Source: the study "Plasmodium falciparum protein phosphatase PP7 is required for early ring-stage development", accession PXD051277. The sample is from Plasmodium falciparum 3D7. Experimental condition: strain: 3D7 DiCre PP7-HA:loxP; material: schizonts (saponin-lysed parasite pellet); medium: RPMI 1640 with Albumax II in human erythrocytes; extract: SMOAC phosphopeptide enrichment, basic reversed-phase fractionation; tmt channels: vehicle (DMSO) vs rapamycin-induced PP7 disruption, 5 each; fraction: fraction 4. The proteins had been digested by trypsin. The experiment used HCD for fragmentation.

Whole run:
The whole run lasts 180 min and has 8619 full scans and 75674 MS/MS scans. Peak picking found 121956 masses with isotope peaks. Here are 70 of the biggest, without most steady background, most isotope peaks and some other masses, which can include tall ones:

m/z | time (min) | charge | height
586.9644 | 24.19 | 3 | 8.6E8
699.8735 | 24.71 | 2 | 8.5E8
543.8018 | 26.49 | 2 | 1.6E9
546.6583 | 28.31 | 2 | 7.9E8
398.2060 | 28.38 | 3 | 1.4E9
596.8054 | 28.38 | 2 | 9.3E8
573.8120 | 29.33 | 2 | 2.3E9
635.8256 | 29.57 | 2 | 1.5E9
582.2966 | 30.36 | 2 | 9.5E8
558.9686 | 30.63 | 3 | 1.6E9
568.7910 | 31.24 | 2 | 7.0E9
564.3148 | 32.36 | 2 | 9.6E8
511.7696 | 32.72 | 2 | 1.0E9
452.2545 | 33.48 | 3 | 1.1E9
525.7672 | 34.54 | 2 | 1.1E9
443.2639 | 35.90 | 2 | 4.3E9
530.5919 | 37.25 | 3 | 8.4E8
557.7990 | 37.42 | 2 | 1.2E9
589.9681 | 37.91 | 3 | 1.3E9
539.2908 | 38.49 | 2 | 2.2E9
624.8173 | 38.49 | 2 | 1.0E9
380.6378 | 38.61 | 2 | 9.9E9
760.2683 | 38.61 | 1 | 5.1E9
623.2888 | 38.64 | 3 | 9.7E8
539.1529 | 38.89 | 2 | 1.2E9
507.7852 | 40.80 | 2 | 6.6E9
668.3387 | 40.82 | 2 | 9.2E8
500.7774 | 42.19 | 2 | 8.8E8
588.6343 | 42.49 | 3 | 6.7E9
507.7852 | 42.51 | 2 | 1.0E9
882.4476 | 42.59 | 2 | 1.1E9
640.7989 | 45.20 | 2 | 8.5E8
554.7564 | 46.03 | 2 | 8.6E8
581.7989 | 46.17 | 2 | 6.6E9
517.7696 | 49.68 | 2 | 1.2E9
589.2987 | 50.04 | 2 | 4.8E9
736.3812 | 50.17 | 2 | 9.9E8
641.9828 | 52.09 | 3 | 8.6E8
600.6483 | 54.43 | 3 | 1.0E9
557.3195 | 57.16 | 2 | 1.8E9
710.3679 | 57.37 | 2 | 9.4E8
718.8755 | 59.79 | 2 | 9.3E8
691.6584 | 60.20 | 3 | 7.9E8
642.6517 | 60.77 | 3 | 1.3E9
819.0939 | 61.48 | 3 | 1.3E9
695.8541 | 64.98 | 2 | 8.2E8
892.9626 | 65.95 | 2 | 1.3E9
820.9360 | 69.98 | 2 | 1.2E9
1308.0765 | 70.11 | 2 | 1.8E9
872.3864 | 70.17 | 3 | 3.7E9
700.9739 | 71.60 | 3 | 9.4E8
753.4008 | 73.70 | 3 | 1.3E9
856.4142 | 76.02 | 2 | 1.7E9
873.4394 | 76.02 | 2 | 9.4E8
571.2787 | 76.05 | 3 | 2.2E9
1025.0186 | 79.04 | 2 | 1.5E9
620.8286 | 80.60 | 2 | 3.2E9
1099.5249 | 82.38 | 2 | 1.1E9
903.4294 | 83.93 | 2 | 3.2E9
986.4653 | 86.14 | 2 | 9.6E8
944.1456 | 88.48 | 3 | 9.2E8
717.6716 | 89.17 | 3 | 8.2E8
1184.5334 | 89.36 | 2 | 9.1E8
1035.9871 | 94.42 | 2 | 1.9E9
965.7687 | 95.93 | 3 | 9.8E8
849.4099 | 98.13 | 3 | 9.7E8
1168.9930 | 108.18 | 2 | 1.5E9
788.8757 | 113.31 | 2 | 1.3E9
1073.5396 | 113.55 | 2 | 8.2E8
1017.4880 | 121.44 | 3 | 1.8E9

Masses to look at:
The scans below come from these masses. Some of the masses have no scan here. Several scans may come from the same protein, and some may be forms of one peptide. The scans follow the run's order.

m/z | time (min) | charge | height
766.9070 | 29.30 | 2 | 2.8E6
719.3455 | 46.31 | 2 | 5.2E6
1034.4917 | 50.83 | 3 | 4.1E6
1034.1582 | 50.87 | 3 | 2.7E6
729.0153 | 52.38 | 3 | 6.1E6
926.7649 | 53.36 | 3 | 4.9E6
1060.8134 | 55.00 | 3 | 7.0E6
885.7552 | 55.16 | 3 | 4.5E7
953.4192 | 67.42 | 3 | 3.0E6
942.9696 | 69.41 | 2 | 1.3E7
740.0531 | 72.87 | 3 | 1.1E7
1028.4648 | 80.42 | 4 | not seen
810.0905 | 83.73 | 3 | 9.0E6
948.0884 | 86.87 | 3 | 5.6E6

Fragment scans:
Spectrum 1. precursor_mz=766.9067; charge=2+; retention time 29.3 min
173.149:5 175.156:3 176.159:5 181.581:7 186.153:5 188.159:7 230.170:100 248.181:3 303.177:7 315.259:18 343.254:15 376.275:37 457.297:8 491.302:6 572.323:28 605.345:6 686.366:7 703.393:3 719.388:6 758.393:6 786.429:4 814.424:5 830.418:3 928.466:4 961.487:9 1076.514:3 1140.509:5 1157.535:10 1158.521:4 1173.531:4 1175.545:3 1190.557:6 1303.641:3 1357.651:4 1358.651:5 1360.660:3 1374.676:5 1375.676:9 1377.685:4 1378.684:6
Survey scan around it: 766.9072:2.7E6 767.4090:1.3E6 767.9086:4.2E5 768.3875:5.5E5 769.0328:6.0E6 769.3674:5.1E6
Candidate: [+229.1629]-INDNQNNDK[+229.1629]
Match confidence: 0.99
Protein: Uncharacterized protein (PF3D7_1013200, Q8IJR3)
Peak labels: [(230.170, "intact tag"), (315.259, "a1"), (343.254, "b1"), (376.275, "y1"), (457.297, "b2"), (491.302, "y2"), (572.323, "b3"), (605.345, "y3"), (686.366, "b4"), (719.388, "y4"), (758.393, "parent-NH3++"), (786.429, "a5"), (814.424, "b5"), (830.418, "y5-NH3"), (928.466, "b6"), (961.487, "y6"), (1076.514, "y7"), (1140.509, "b8-NH3"), (1157.535, "b8"), (1173.531, "y8-NH3"), (1190.557, "y8")]

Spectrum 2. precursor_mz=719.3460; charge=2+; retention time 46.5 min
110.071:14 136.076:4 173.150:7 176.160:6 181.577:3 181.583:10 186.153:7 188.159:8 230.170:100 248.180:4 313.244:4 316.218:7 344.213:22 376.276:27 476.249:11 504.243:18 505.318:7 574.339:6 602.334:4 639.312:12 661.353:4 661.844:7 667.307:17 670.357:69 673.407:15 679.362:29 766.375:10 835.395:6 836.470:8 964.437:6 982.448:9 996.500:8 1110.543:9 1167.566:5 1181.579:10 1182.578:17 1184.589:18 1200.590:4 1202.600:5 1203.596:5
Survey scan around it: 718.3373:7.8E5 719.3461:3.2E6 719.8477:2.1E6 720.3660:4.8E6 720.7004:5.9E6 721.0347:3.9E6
Candidate: [+229.1629]-NC[+57.0215]YVS[+79.9663]EK[+229.1629]
Match confidence: 0.99
Protein: Uncharacterized protein (PF3D7_1013200, Q8IJR3)
Peak labels: [(136.076, "immonium Y"), (230.170, "intact tag"), (316.218, "a1"), (344.213, "b1"), (376.276, "y1"), (476.249, "a2"), (504.243, "b2"), (505.318, "y2"), (574.339, "y3-H3PO4"), (639.312, "a3"), (667.307, "b3"), (670.357, "parent-H3PO4++"), (673.407, "y4-H3PO4"), (766.375, "b4"), (835.395, "b5-H3PO4"), (836.470, "y5-H3PO4"), (964.437, "b6-H3PO4"), (996.500, "y6-H3PO4")]

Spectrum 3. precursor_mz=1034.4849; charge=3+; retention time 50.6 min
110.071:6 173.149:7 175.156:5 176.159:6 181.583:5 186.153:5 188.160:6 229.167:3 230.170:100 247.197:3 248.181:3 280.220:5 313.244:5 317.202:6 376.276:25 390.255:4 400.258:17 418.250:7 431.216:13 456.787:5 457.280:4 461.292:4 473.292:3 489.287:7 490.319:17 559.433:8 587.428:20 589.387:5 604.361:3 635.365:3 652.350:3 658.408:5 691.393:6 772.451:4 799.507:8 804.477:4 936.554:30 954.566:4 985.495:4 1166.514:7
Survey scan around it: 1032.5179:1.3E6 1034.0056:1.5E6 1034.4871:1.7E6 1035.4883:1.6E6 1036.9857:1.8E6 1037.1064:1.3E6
Candidate: [+229.1629]-K[+229.1629]PN[+0.9840]NIENNEES[+79.9663]NC[+57.0215]DNNSVNK[+229.1629]
Match confidence: 0.80
Protein: Uncharacterized protein (PF3D7_1013200, Q8IJR3), if the peptide is right
Peak labels: [(230.170, "intact tag"), (376.276, "y1"), (400.258, "b3++"), (457.280, "b4++"), (473.292, "y2-NH3"), (490.319, "y2"), (559.433, "a1"), (587.428, "b1"), (589.387, "y3"), (635.365, "b7++"), (658.408, "y4-H2O"), (772.451, "y5-H2O"), (799.507, "b3")]

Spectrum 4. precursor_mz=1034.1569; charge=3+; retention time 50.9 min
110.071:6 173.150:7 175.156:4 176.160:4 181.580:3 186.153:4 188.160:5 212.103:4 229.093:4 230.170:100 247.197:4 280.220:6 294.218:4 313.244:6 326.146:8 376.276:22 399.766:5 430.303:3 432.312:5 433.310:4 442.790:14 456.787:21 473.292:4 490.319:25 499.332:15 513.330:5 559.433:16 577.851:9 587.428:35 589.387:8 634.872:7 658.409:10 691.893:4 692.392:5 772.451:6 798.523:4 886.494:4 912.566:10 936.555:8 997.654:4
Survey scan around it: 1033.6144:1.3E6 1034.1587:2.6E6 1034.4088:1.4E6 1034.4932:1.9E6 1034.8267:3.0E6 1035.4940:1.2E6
Candidate: [+229.1629]-K[+229.1629]PNNIENNEESNC[+57.0215]DNNS[+79.9663]VNK[+229.1629]
Match confidence: 0.99
Protein: Uncharacterized protein (PF3D7_1013200, Q8IJR3)
Peak labels: [(212.103, "internal PN"), (229.093, "internal NN"), (230.170, "intact tag"), (294.218, "b1++"), (326.146, "internal PNN"), (376.276, "y1"), (399.766, "b3++"), (456.787, "b4++"), (473.292, "y2-NH3"), (490.319, "y2"), (513.330, "b5++"), (559.433, "a1"), (577.851, "b6++"), (587.428, "b1"), (589.387, "y3"), (634.872, "b7++"), (658.409, "y4-H3PO4"), (691.893, "b8++"), (692.392, "b8++ iso1"), (772.451, "y5-H3PO4"), (798.523, "b3"), (886.494, "y6-H3PO4"), (912.566, "b4")]

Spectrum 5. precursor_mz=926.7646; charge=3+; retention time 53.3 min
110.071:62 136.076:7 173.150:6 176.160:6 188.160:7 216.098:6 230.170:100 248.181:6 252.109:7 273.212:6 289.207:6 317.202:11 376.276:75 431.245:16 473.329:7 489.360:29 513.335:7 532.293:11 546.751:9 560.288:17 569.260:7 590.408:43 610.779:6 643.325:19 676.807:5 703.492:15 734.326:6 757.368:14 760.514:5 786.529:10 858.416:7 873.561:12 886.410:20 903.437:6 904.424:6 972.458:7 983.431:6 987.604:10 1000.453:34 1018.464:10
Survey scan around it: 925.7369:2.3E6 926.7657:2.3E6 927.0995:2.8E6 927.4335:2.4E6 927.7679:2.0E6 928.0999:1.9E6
Candidate: [+229.1629]-SNET[+79.9663]NENHTNNYNSM[+15.9949]ITIK[+229.1629]
Match confidence: 0.85
Could also be: [+229.1629]-SNETNENHT[+79.9663]NNYNSM[+15.9949]ITIK[+229.1629] - 0.10
Too few site-determining ions to place the modification firmly.
Protein: Uncharacterized protein (PF3D7_1013200, Q8IJR3)
Peak labels (first sequence): [(110.071, "immonium H"), (136.076, "immonium Y"), (216.098, "internal TN"), (230.170, "intact tag"), (252.109, "internal NH"), (289.207, "a1"), (317.202, "b1"), (376.276, "y1"), (431.245, "b2"), (489.360, "y2"), (532.293, "a3"), (560.288, "b3"), (569.260, "b8-H3PO4++"), (590.408, "y3"), (643.325, "b4-H3PO4"), (676.807, "b10-H3PO4++"), (703.492, "y4"), (757.368, "b5-H3PO4"), (786.529, "y5-CH4SO"), (873.561, "y6-CH4SO"), (886.410, "b6-H3PO4"), (987.604, "y7-CH4SO"), (1000.453, "b7-H3PO4")]

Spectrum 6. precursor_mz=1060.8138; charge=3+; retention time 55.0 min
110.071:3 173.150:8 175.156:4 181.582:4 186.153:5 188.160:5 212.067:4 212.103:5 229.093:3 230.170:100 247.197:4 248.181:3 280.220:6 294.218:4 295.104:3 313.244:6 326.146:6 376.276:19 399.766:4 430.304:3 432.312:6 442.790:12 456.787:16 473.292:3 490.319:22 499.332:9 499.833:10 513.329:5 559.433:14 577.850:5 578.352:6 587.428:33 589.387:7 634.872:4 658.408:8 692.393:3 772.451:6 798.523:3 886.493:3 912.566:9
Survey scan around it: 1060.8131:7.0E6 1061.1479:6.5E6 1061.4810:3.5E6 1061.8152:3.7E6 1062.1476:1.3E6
Against scan 4, the neutral mass is about 79.97 Da heavier. The peaks in common include that scan's b4, b4++, b5++, b6++, b7++, y1, y2 and y3.
Candidate: [+229.1629]-K[+229.1629]PNNIENNEES[+79.9663]NC[+57.0215]DNNS[+79.9663]VNK[+229.1629]
Match confidence: 0.99
Protein: Uncharacterized protein (PF3D7_1013200, Q8IJR3)
Peak labels: [(212.103, "internal PN"), (229.093, "internal NN"), (230.170, "intact tag"), (294.218, "b1++"), (326.146, "internal PNN"), (376.276, "y1"), (399.766, "b3++"), (456.787, "b4++"), (473.292, "y2-NH3"), (490.319, "y2"), (513.329, "b5++"), (559.433, "a1"), (577.850, "b6++"), (578.352, "b6++ iso1"), (587.428, "b1"), (589.387, "y3"), (634.872, "b7++"), (658.408, "y4-H3PO4"), (772.451, "y5-H3PO4"), (798.523, "b3"), (886.493, "y6-H3PO4"), (912.566, "b4")]

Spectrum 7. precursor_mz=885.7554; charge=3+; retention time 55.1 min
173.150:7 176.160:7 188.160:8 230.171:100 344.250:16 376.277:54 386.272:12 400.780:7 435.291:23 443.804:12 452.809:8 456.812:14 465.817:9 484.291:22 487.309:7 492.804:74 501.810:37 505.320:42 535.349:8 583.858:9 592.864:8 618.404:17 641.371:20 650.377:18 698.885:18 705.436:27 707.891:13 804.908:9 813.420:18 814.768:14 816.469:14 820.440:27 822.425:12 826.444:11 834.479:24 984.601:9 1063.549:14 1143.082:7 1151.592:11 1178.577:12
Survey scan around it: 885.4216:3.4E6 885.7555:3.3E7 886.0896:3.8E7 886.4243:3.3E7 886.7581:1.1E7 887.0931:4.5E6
Candidate: [+229.1629]-RK[+229.1629]GS[+79.9663]DISDDNDES[+79.9663]IEK[+229.1629]
Match confidence: 0.55
Could also be: [+229.1629]-RK[+229.1629]GS[+79.9663]DIS[+79.9663]DDNDESIEK[+229.1629] - 0.35; [+229.1629]-RK[+229.1629]GSDIS[+79.9663]DDNDES[+79.9663]IEK[+229.1629] - 0.05
Too few site-determining ions to place the modification firmly.
Protein: Mediator of RNA polymerase II transcription subunit 10, putative (PF3D7_0707600, Q8IC13)
Peak labels (first sequence): [(230.171, "intact tag"), (376.277, "y1"), (386.272, "b1"), (400.780, "b3++"), (435.291, "b4-H3PO4++"), (487.309, "y2-H2O"), (492.804, "b5-H3PO4++"), (505.320, "y2"), (592.864, "b7-H3PO4++"), (618.404, "y3"), (650.377, "b8-H3PO4++"), (707.891, "b9-H3PO4++"), (816.469, "y5-H3PO4"), (822.425, "b11-H3PO4++"), (984.601, "b5-H3PO4")]

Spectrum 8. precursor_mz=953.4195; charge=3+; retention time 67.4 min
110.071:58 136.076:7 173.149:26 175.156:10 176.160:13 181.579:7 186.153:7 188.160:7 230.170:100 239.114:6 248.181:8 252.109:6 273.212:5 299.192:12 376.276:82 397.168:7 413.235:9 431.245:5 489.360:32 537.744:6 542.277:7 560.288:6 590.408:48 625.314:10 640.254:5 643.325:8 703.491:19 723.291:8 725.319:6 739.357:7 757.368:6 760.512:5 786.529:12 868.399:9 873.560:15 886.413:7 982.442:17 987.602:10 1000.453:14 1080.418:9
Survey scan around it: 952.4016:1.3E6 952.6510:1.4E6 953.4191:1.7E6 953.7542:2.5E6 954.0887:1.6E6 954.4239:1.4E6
Candidate: [+229.1629]-S[+79.9663]NETNENHTNNY[+79.9663]NSM[+15.9949]ITIK[+229.1629]
Match confidence: 0.45
Could also be: [+229.1629]-S[+79.9663]NETNENHTNNYNS[+79.9663]M[+15.9949]ITIK[+229.1629] - 0.30; [+229.1629]-S[+79.9663]NETNENHT[+79.9663]NNYNSM[+15.9949]ITIK[+229.1629] - 0.20
Too few site-determining ions to place the modification firmly.
Protein: Uncharacterized protein (PF3D7_1013200, Q8IJR3)
Peak labels (first sequence): [(110.071, "immonium H"), (136.076, "immonium Y"), (230.170, "intact tag"), (239.114, "internal HT"), (252.109, "internal NH"), (376.276, "y1"), (397.168, "b1"), (413.235, "b2-H3PO4"), (489.360, "y2"), (542.277, "b3-H3PO4"), (590.408, "y3"), (640.254, "b3"), (643.325, "b4-H3PO4"), (703.491, "y4"), (723.291, "b4-H2O"), (757.368, "b5-H3PO4"), (786.529, "y5-CH4SO"), (873.560, "y6-CH4SO"), (886.413, "b6-H3PO4"), (987.602, "y7-CH4SO"), (1000.453, "b7-H3PO4"), (1080.418, "b7-H2O")]

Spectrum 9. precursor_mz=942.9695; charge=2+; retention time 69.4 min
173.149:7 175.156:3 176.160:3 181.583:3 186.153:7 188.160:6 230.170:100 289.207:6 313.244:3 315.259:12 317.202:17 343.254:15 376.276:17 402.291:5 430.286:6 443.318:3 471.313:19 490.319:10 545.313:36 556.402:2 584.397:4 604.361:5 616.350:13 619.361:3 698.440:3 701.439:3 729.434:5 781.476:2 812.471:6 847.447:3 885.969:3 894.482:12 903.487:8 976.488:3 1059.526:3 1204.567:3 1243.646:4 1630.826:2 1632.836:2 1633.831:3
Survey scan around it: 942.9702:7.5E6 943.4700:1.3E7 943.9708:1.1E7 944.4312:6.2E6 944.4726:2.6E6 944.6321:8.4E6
Candidate: [+229.1629]-IQINT[+79.9663]EEEENK[+229.1629]
Match confidence: 0.99
Protein: Mediator of RNA polymerase II transcription subunit 10, putative (PF3D7_0707600, Q8IC13)
Peak labels: [(230.170, "intact tag"), (315.259, "a1"), (343.254, "b1"), (376.276, "y1"), (443.318, "a2"), (471.313, "b2"), (490.319, "y2"), (556.402, "a3"), (584.397, "b3"), (619.361, "y3"), (698.440, "b4"), (781.476, "b5-H3PO4")]

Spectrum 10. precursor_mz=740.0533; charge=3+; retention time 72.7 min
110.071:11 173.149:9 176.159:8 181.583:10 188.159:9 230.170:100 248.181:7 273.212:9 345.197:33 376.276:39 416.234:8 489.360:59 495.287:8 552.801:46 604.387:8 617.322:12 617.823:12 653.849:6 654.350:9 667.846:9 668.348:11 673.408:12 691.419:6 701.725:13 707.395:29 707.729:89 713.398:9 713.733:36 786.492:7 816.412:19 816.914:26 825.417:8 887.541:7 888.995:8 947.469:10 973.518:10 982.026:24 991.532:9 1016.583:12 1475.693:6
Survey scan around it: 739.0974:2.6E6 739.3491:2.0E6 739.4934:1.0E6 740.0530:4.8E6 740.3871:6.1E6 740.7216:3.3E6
Candidate: [+229.1629]-DASK[+229.1629]EDETIS[+79.9663]DIK[+229.1629]
Match confidence: 0.95
Protein: Uncharacterized protein (PF3D7_1013200, Q8IJR3)
Peak labels: [(230.170, "intact tag"), (345.197, "b1"), (376.276, "y1"), (416.234, "b2"), (489.360, "y2"), (495.287, "b5++"), (552.801, "b6++"), (604.387, "y3"), (617.322, "b7++"), (617.823, "b7++ iso1"), (667.846, "b8++"), (668.348, "b8++ iso1"), (673.408, "y4-H3PO4"), (707.395, "parent-H3PO4+++"), (786.492, "y5-H3PO4"), (816.412, "b11-H3PO4++"), (816.914, "b11-H3PO4++ iso1"), (887.541, "y6-H3PO4"), (1016.583, "y7-H3PO4")]

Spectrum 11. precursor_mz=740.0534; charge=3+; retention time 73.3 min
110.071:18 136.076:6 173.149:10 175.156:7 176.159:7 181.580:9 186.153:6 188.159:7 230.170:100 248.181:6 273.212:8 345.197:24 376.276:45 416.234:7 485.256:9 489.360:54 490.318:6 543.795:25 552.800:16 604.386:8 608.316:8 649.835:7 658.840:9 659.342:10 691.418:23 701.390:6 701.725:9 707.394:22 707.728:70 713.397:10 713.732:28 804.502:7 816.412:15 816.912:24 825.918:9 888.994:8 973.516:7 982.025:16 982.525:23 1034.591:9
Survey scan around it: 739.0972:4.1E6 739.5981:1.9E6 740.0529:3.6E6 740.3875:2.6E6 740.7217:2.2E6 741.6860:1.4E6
The same precursor as scan 10. A modification may sit on another residue here, which would move the fragments between the two sites. The peaks in common include that scan's b1, b2, y1, y2 and y3.
Candidate: [+229.1629]-DAS[+79.9663]K[+229.1629]EDETISDIK[+229.1629]
Match confidence: 0.99
Protein: Uncharacterized protein (PF3D7_1013200, Q8IJR3)
Peak labels: [(230.170, "intact tag"), (345.197, "b1"), (376.276, "y1"), (416.234, "b2"), (485.256, "b3-H3PO4"), (489.360, "y2"), (543.795, "b6-H3PO4++"), (604.386, "y3"), (608.316, "b7-H3PO4++"), (658.840, "b8-H3PO4++"), (659.342, "b8-H3PO4++ iso1"), (691.418, "y4"), (707.394, "parent-H3PO4+++"), (804.502, "y5"), (816.412, "b11-H3PO4++"), (816.912, "b11-H3PO4++ iso1"), (1034.591, "y7")]

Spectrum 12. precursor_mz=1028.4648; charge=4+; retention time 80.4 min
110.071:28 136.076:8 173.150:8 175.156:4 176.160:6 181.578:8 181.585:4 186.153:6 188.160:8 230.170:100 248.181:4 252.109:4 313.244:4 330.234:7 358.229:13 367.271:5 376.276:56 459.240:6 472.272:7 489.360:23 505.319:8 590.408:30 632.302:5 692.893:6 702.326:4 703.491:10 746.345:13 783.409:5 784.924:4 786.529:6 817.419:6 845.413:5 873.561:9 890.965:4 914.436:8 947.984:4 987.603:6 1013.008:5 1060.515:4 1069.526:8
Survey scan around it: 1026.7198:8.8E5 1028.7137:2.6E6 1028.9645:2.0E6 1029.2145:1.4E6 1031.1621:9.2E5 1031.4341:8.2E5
Candidate: [+229.1629]-QNC[+57.0215]NVS[+79.9663]LK[+229.1629]S[+79.9663]NETNENHTNNYNS[+79.9663]M[+15.9949]ITIK[+229.1629]
Match confidence: 0.10
Could also be: [+229.1629]-QNC[+57.0215]NVS[+79.9663]LK[+229.1629]S[+79.9663]NET[+79.9663]NENHTNNYNSM[+15.9949]ITIK[+229.1629] - 0.10; [+229.1629]-QNC[+57.0215]NVS[+79.9663]LK[+229.1629]SNET[+79.9663]NENHTNNYNS[+79.9663]M[+15.9949]ITIK[+229.1629] - 0.10; [+229.1629]-QNC[+57.0215]NVS[+79.9663]LK[+229.1629]SNETNENHT[+79.9663]NNYNS[+79.9663]M[+15.9949]ITIK[+229.1629] - 0.10
Too few site-determining ions to place the modification firmly.
Protein: Uncharacterized protein (PF3D7_1013200, Q8IJR3), if the peptide is right
Peak labels (first sequence): [(110.071, "immonium H"), (136.076, "immonium Y"), (230.170, "intact tag"), (252.109, "internal NH"), (330.234, "a1"), (358.229, "b1"), (376.276, "y1"), (472.272, "b2"), (489.360, "y2"), (590.408, "y3"), (632.302, "b3"), (692.893, "b8-H3PO4++"), (703.491, "y4"), (746.345, "b4"), (786.529, "y5-CH4SO"), (817.419, "a5"), (845.413, "b5"), (914.436, "b6-H3PO4")]

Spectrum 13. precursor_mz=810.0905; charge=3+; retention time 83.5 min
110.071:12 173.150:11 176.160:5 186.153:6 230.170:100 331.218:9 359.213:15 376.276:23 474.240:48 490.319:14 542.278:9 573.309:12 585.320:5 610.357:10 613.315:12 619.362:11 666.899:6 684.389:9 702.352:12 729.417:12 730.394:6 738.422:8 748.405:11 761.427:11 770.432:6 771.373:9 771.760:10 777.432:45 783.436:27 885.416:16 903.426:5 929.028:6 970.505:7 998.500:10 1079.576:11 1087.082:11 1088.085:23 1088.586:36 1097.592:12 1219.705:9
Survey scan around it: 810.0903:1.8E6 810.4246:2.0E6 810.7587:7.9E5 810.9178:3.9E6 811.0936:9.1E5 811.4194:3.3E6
Candidate: [+229.1629]-EDVES[+79.9663]NLINK[+229.1629]EENK[+229.1629]
Match confidence: 0.99
Protein: Uncharacterized protein (PF3D7_1013200, Q8IJR3)
Peak labels: [(230.170, "intact tag"), (331.218, "a1"), (359.213, "b1"), (376.276, "y1"), (474.240, "b2"), (490.319, "y2"), (573.309, "b3"), (610.357, "y6++"), (619.362, "y3"), (666.899, "y7++"), (702.352, "b4"), (730.394, "y4-H2O"), (748.405, "y4"), (771.373, "b5-H3PO4"), (777.432, "parent-H3PO4+++"), (885.416, "b6-H3PO4"), (929.028, "y12-H3PO4++"), (998.500, "b7-H3PO4"), (1219.705, "y6")]

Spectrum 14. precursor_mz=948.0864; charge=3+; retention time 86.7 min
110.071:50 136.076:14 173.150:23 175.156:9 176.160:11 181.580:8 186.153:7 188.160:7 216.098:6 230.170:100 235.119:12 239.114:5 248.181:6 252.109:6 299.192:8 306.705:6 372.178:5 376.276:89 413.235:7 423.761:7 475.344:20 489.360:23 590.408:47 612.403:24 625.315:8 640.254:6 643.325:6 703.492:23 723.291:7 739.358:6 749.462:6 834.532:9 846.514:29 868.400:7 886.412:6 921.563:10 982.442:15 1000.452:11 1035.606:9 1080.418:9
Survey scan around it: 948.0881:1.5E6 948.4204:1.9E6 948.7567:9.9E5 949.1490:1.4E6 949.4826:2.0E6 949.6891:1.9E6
Compared with scan 5, the neutral mass is about 63.97 Da heavier. Recurring here: that scan's y1, y2, y3 and y4.
Candidate: [+229.1629]-S[+79.9663]NETNENHT[+79.9663]NNYNSMITIK[+229.1629]
Match confidence: 0.65
Could also be: [+229.1629]-S[+79.9663]NETNENHTNNY[+79.9663]NSMITIK[+229.1629] - 0.35
Too few site-determining ions to place the modification firmly.
Protein: Uncharacterized protein (PF3D7_1013200, Q8IJR3)
Peak labels (first sequence): [(110.071, "immonium H"), (136.076, "immonium Y"), (216.098, "internal TN"), (230.170, "intact tag"), (252.109, "internal NH"), (376.276, "y1"), (413.235, "b2-H3PO4"), (489.360, "y2"), (590.408, "y3"), (640.254, "b3"), (643.325, "b4-H3PO4"), (703.492, "y4"), (723.291, "b4-H2O"), (834.532, "y5"), (886.412, "b6-H3PO4"), (921.563, "y6"), (1000.452, "b7-H3PO4"), (1035.606, "y7"), (1080.418, "b7-H2O")]

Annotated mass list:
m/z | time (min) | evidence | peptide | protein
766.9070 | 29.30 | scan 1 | [+229.1629]-INDNQNNDK[+229.1629] | Uncharacterized protein (Q8IJR3)
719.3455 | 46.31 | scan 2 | [+229.1629]-NC[+57.0215]YVS[+79.9663]EK[+229.1629] | Uncharacterized protein (Q8IJR3)
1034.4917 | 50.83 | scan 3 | [+229.1629]-K[+229.1629]PN[+0.9840]NIENNEES[+79.9663]NC[+57.0215]DNNSVNK[+229.1629] (uncertain) | Uncharacterized protein (Q8IJR3), if the peptide is right
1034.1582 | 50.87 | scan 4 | [+229.1629]-K[+229.1629]PNNIENNEESNC[+57.0215]DNNS[+79.9663]VNK[+229.1629] | Uncharacterized protein (Q8IJR3)
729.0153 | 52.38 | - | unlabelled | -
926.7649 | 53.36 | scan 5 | [+229.1629]-SNET[+79.9663]NENHTNNYNSM[+15.9949]ITIK[+229.1629] (site uncertain) | Uncharacterized protein (Q8IJR3)
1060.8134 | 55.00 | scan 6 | [+229.1629]-K[+229.1629]PNNIENNEES[+79.9663]NC[+57.0215]DNNS[+79.9663]VNK[+229.1629] | Uncharacterized protein (Q8IJR3)
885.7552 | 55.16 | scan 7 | [+229.1629]-RK[+229.1629]GS[+79.9663]DISDDNDES[+79.9663]IEK[+229.1629] (site uncertain) | Mediator of RNA polymerase II transcription subunit 10, putative (Q8IC13)
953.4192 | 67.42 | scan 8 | [+229.1629]-S[+79.9663]NETNENHTNNY[+79.9663]NSM[+15.9949]ITIK[+229.1629] (site uncertain) | Uncharacterized protein (Q8IJR3)
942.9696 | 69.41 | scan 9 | [+229.1629]-IQINT[+79.9663]EEEENK[+229.1629] | Mediator of RNA polymerase II transcription subunit 10, putative (Q8IC13)
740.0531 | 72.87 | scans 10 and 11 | [+229.1629]-DAS[+79.9663]K[+229.1629]EDETISDIK[+229.1629] | Uncharacterized protein (Q8IJR3)
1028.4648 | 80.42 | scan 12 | [+229.1629]-QNC[+57.0215]NVS[+79.9663]LK[+229.1629]S[+79.9663]NETNENHTNNYNS[+79.9663]M[+15.9949]ITIK[+229.1629] (only a guess) | Uncharacterized protein (Q8IJR3), if the peptide is right
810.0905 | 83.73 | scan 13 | [+229.1629]-EDVES[+79.9663]NLINK[+229.1629]EENK[+229.1629] | Uncharacterized protein (Q8IJR3)
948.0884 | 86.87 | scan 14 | [+229.1629]-S[+79.9663]NETNENHT[+79.9663]NNYNSMITIK[+229.1629] (site uncertain) | Uncharacterized protein (Q8IJR3)

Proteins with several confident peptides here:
- Scans 1, 2, 4, 5, 6, 8, 10, 11, 13 and 14: 6 peptides of Uncharacterized protein (PF3D7_1013200, Q8IJR3). These scans cover residues 106-112, 258-266, 305-324, 332-344, 353-371 and 760-773 of its 1064 residues. Scans 3 and 12 may belong here too.
- Scans 7 and 9: 2 peptides of Mediator of RNA polymerase II transcription subunit 10, putative (PF3D7_0707600, Q8IC13). These scans cover residues 13-23 and 35-50 of its 244 residues.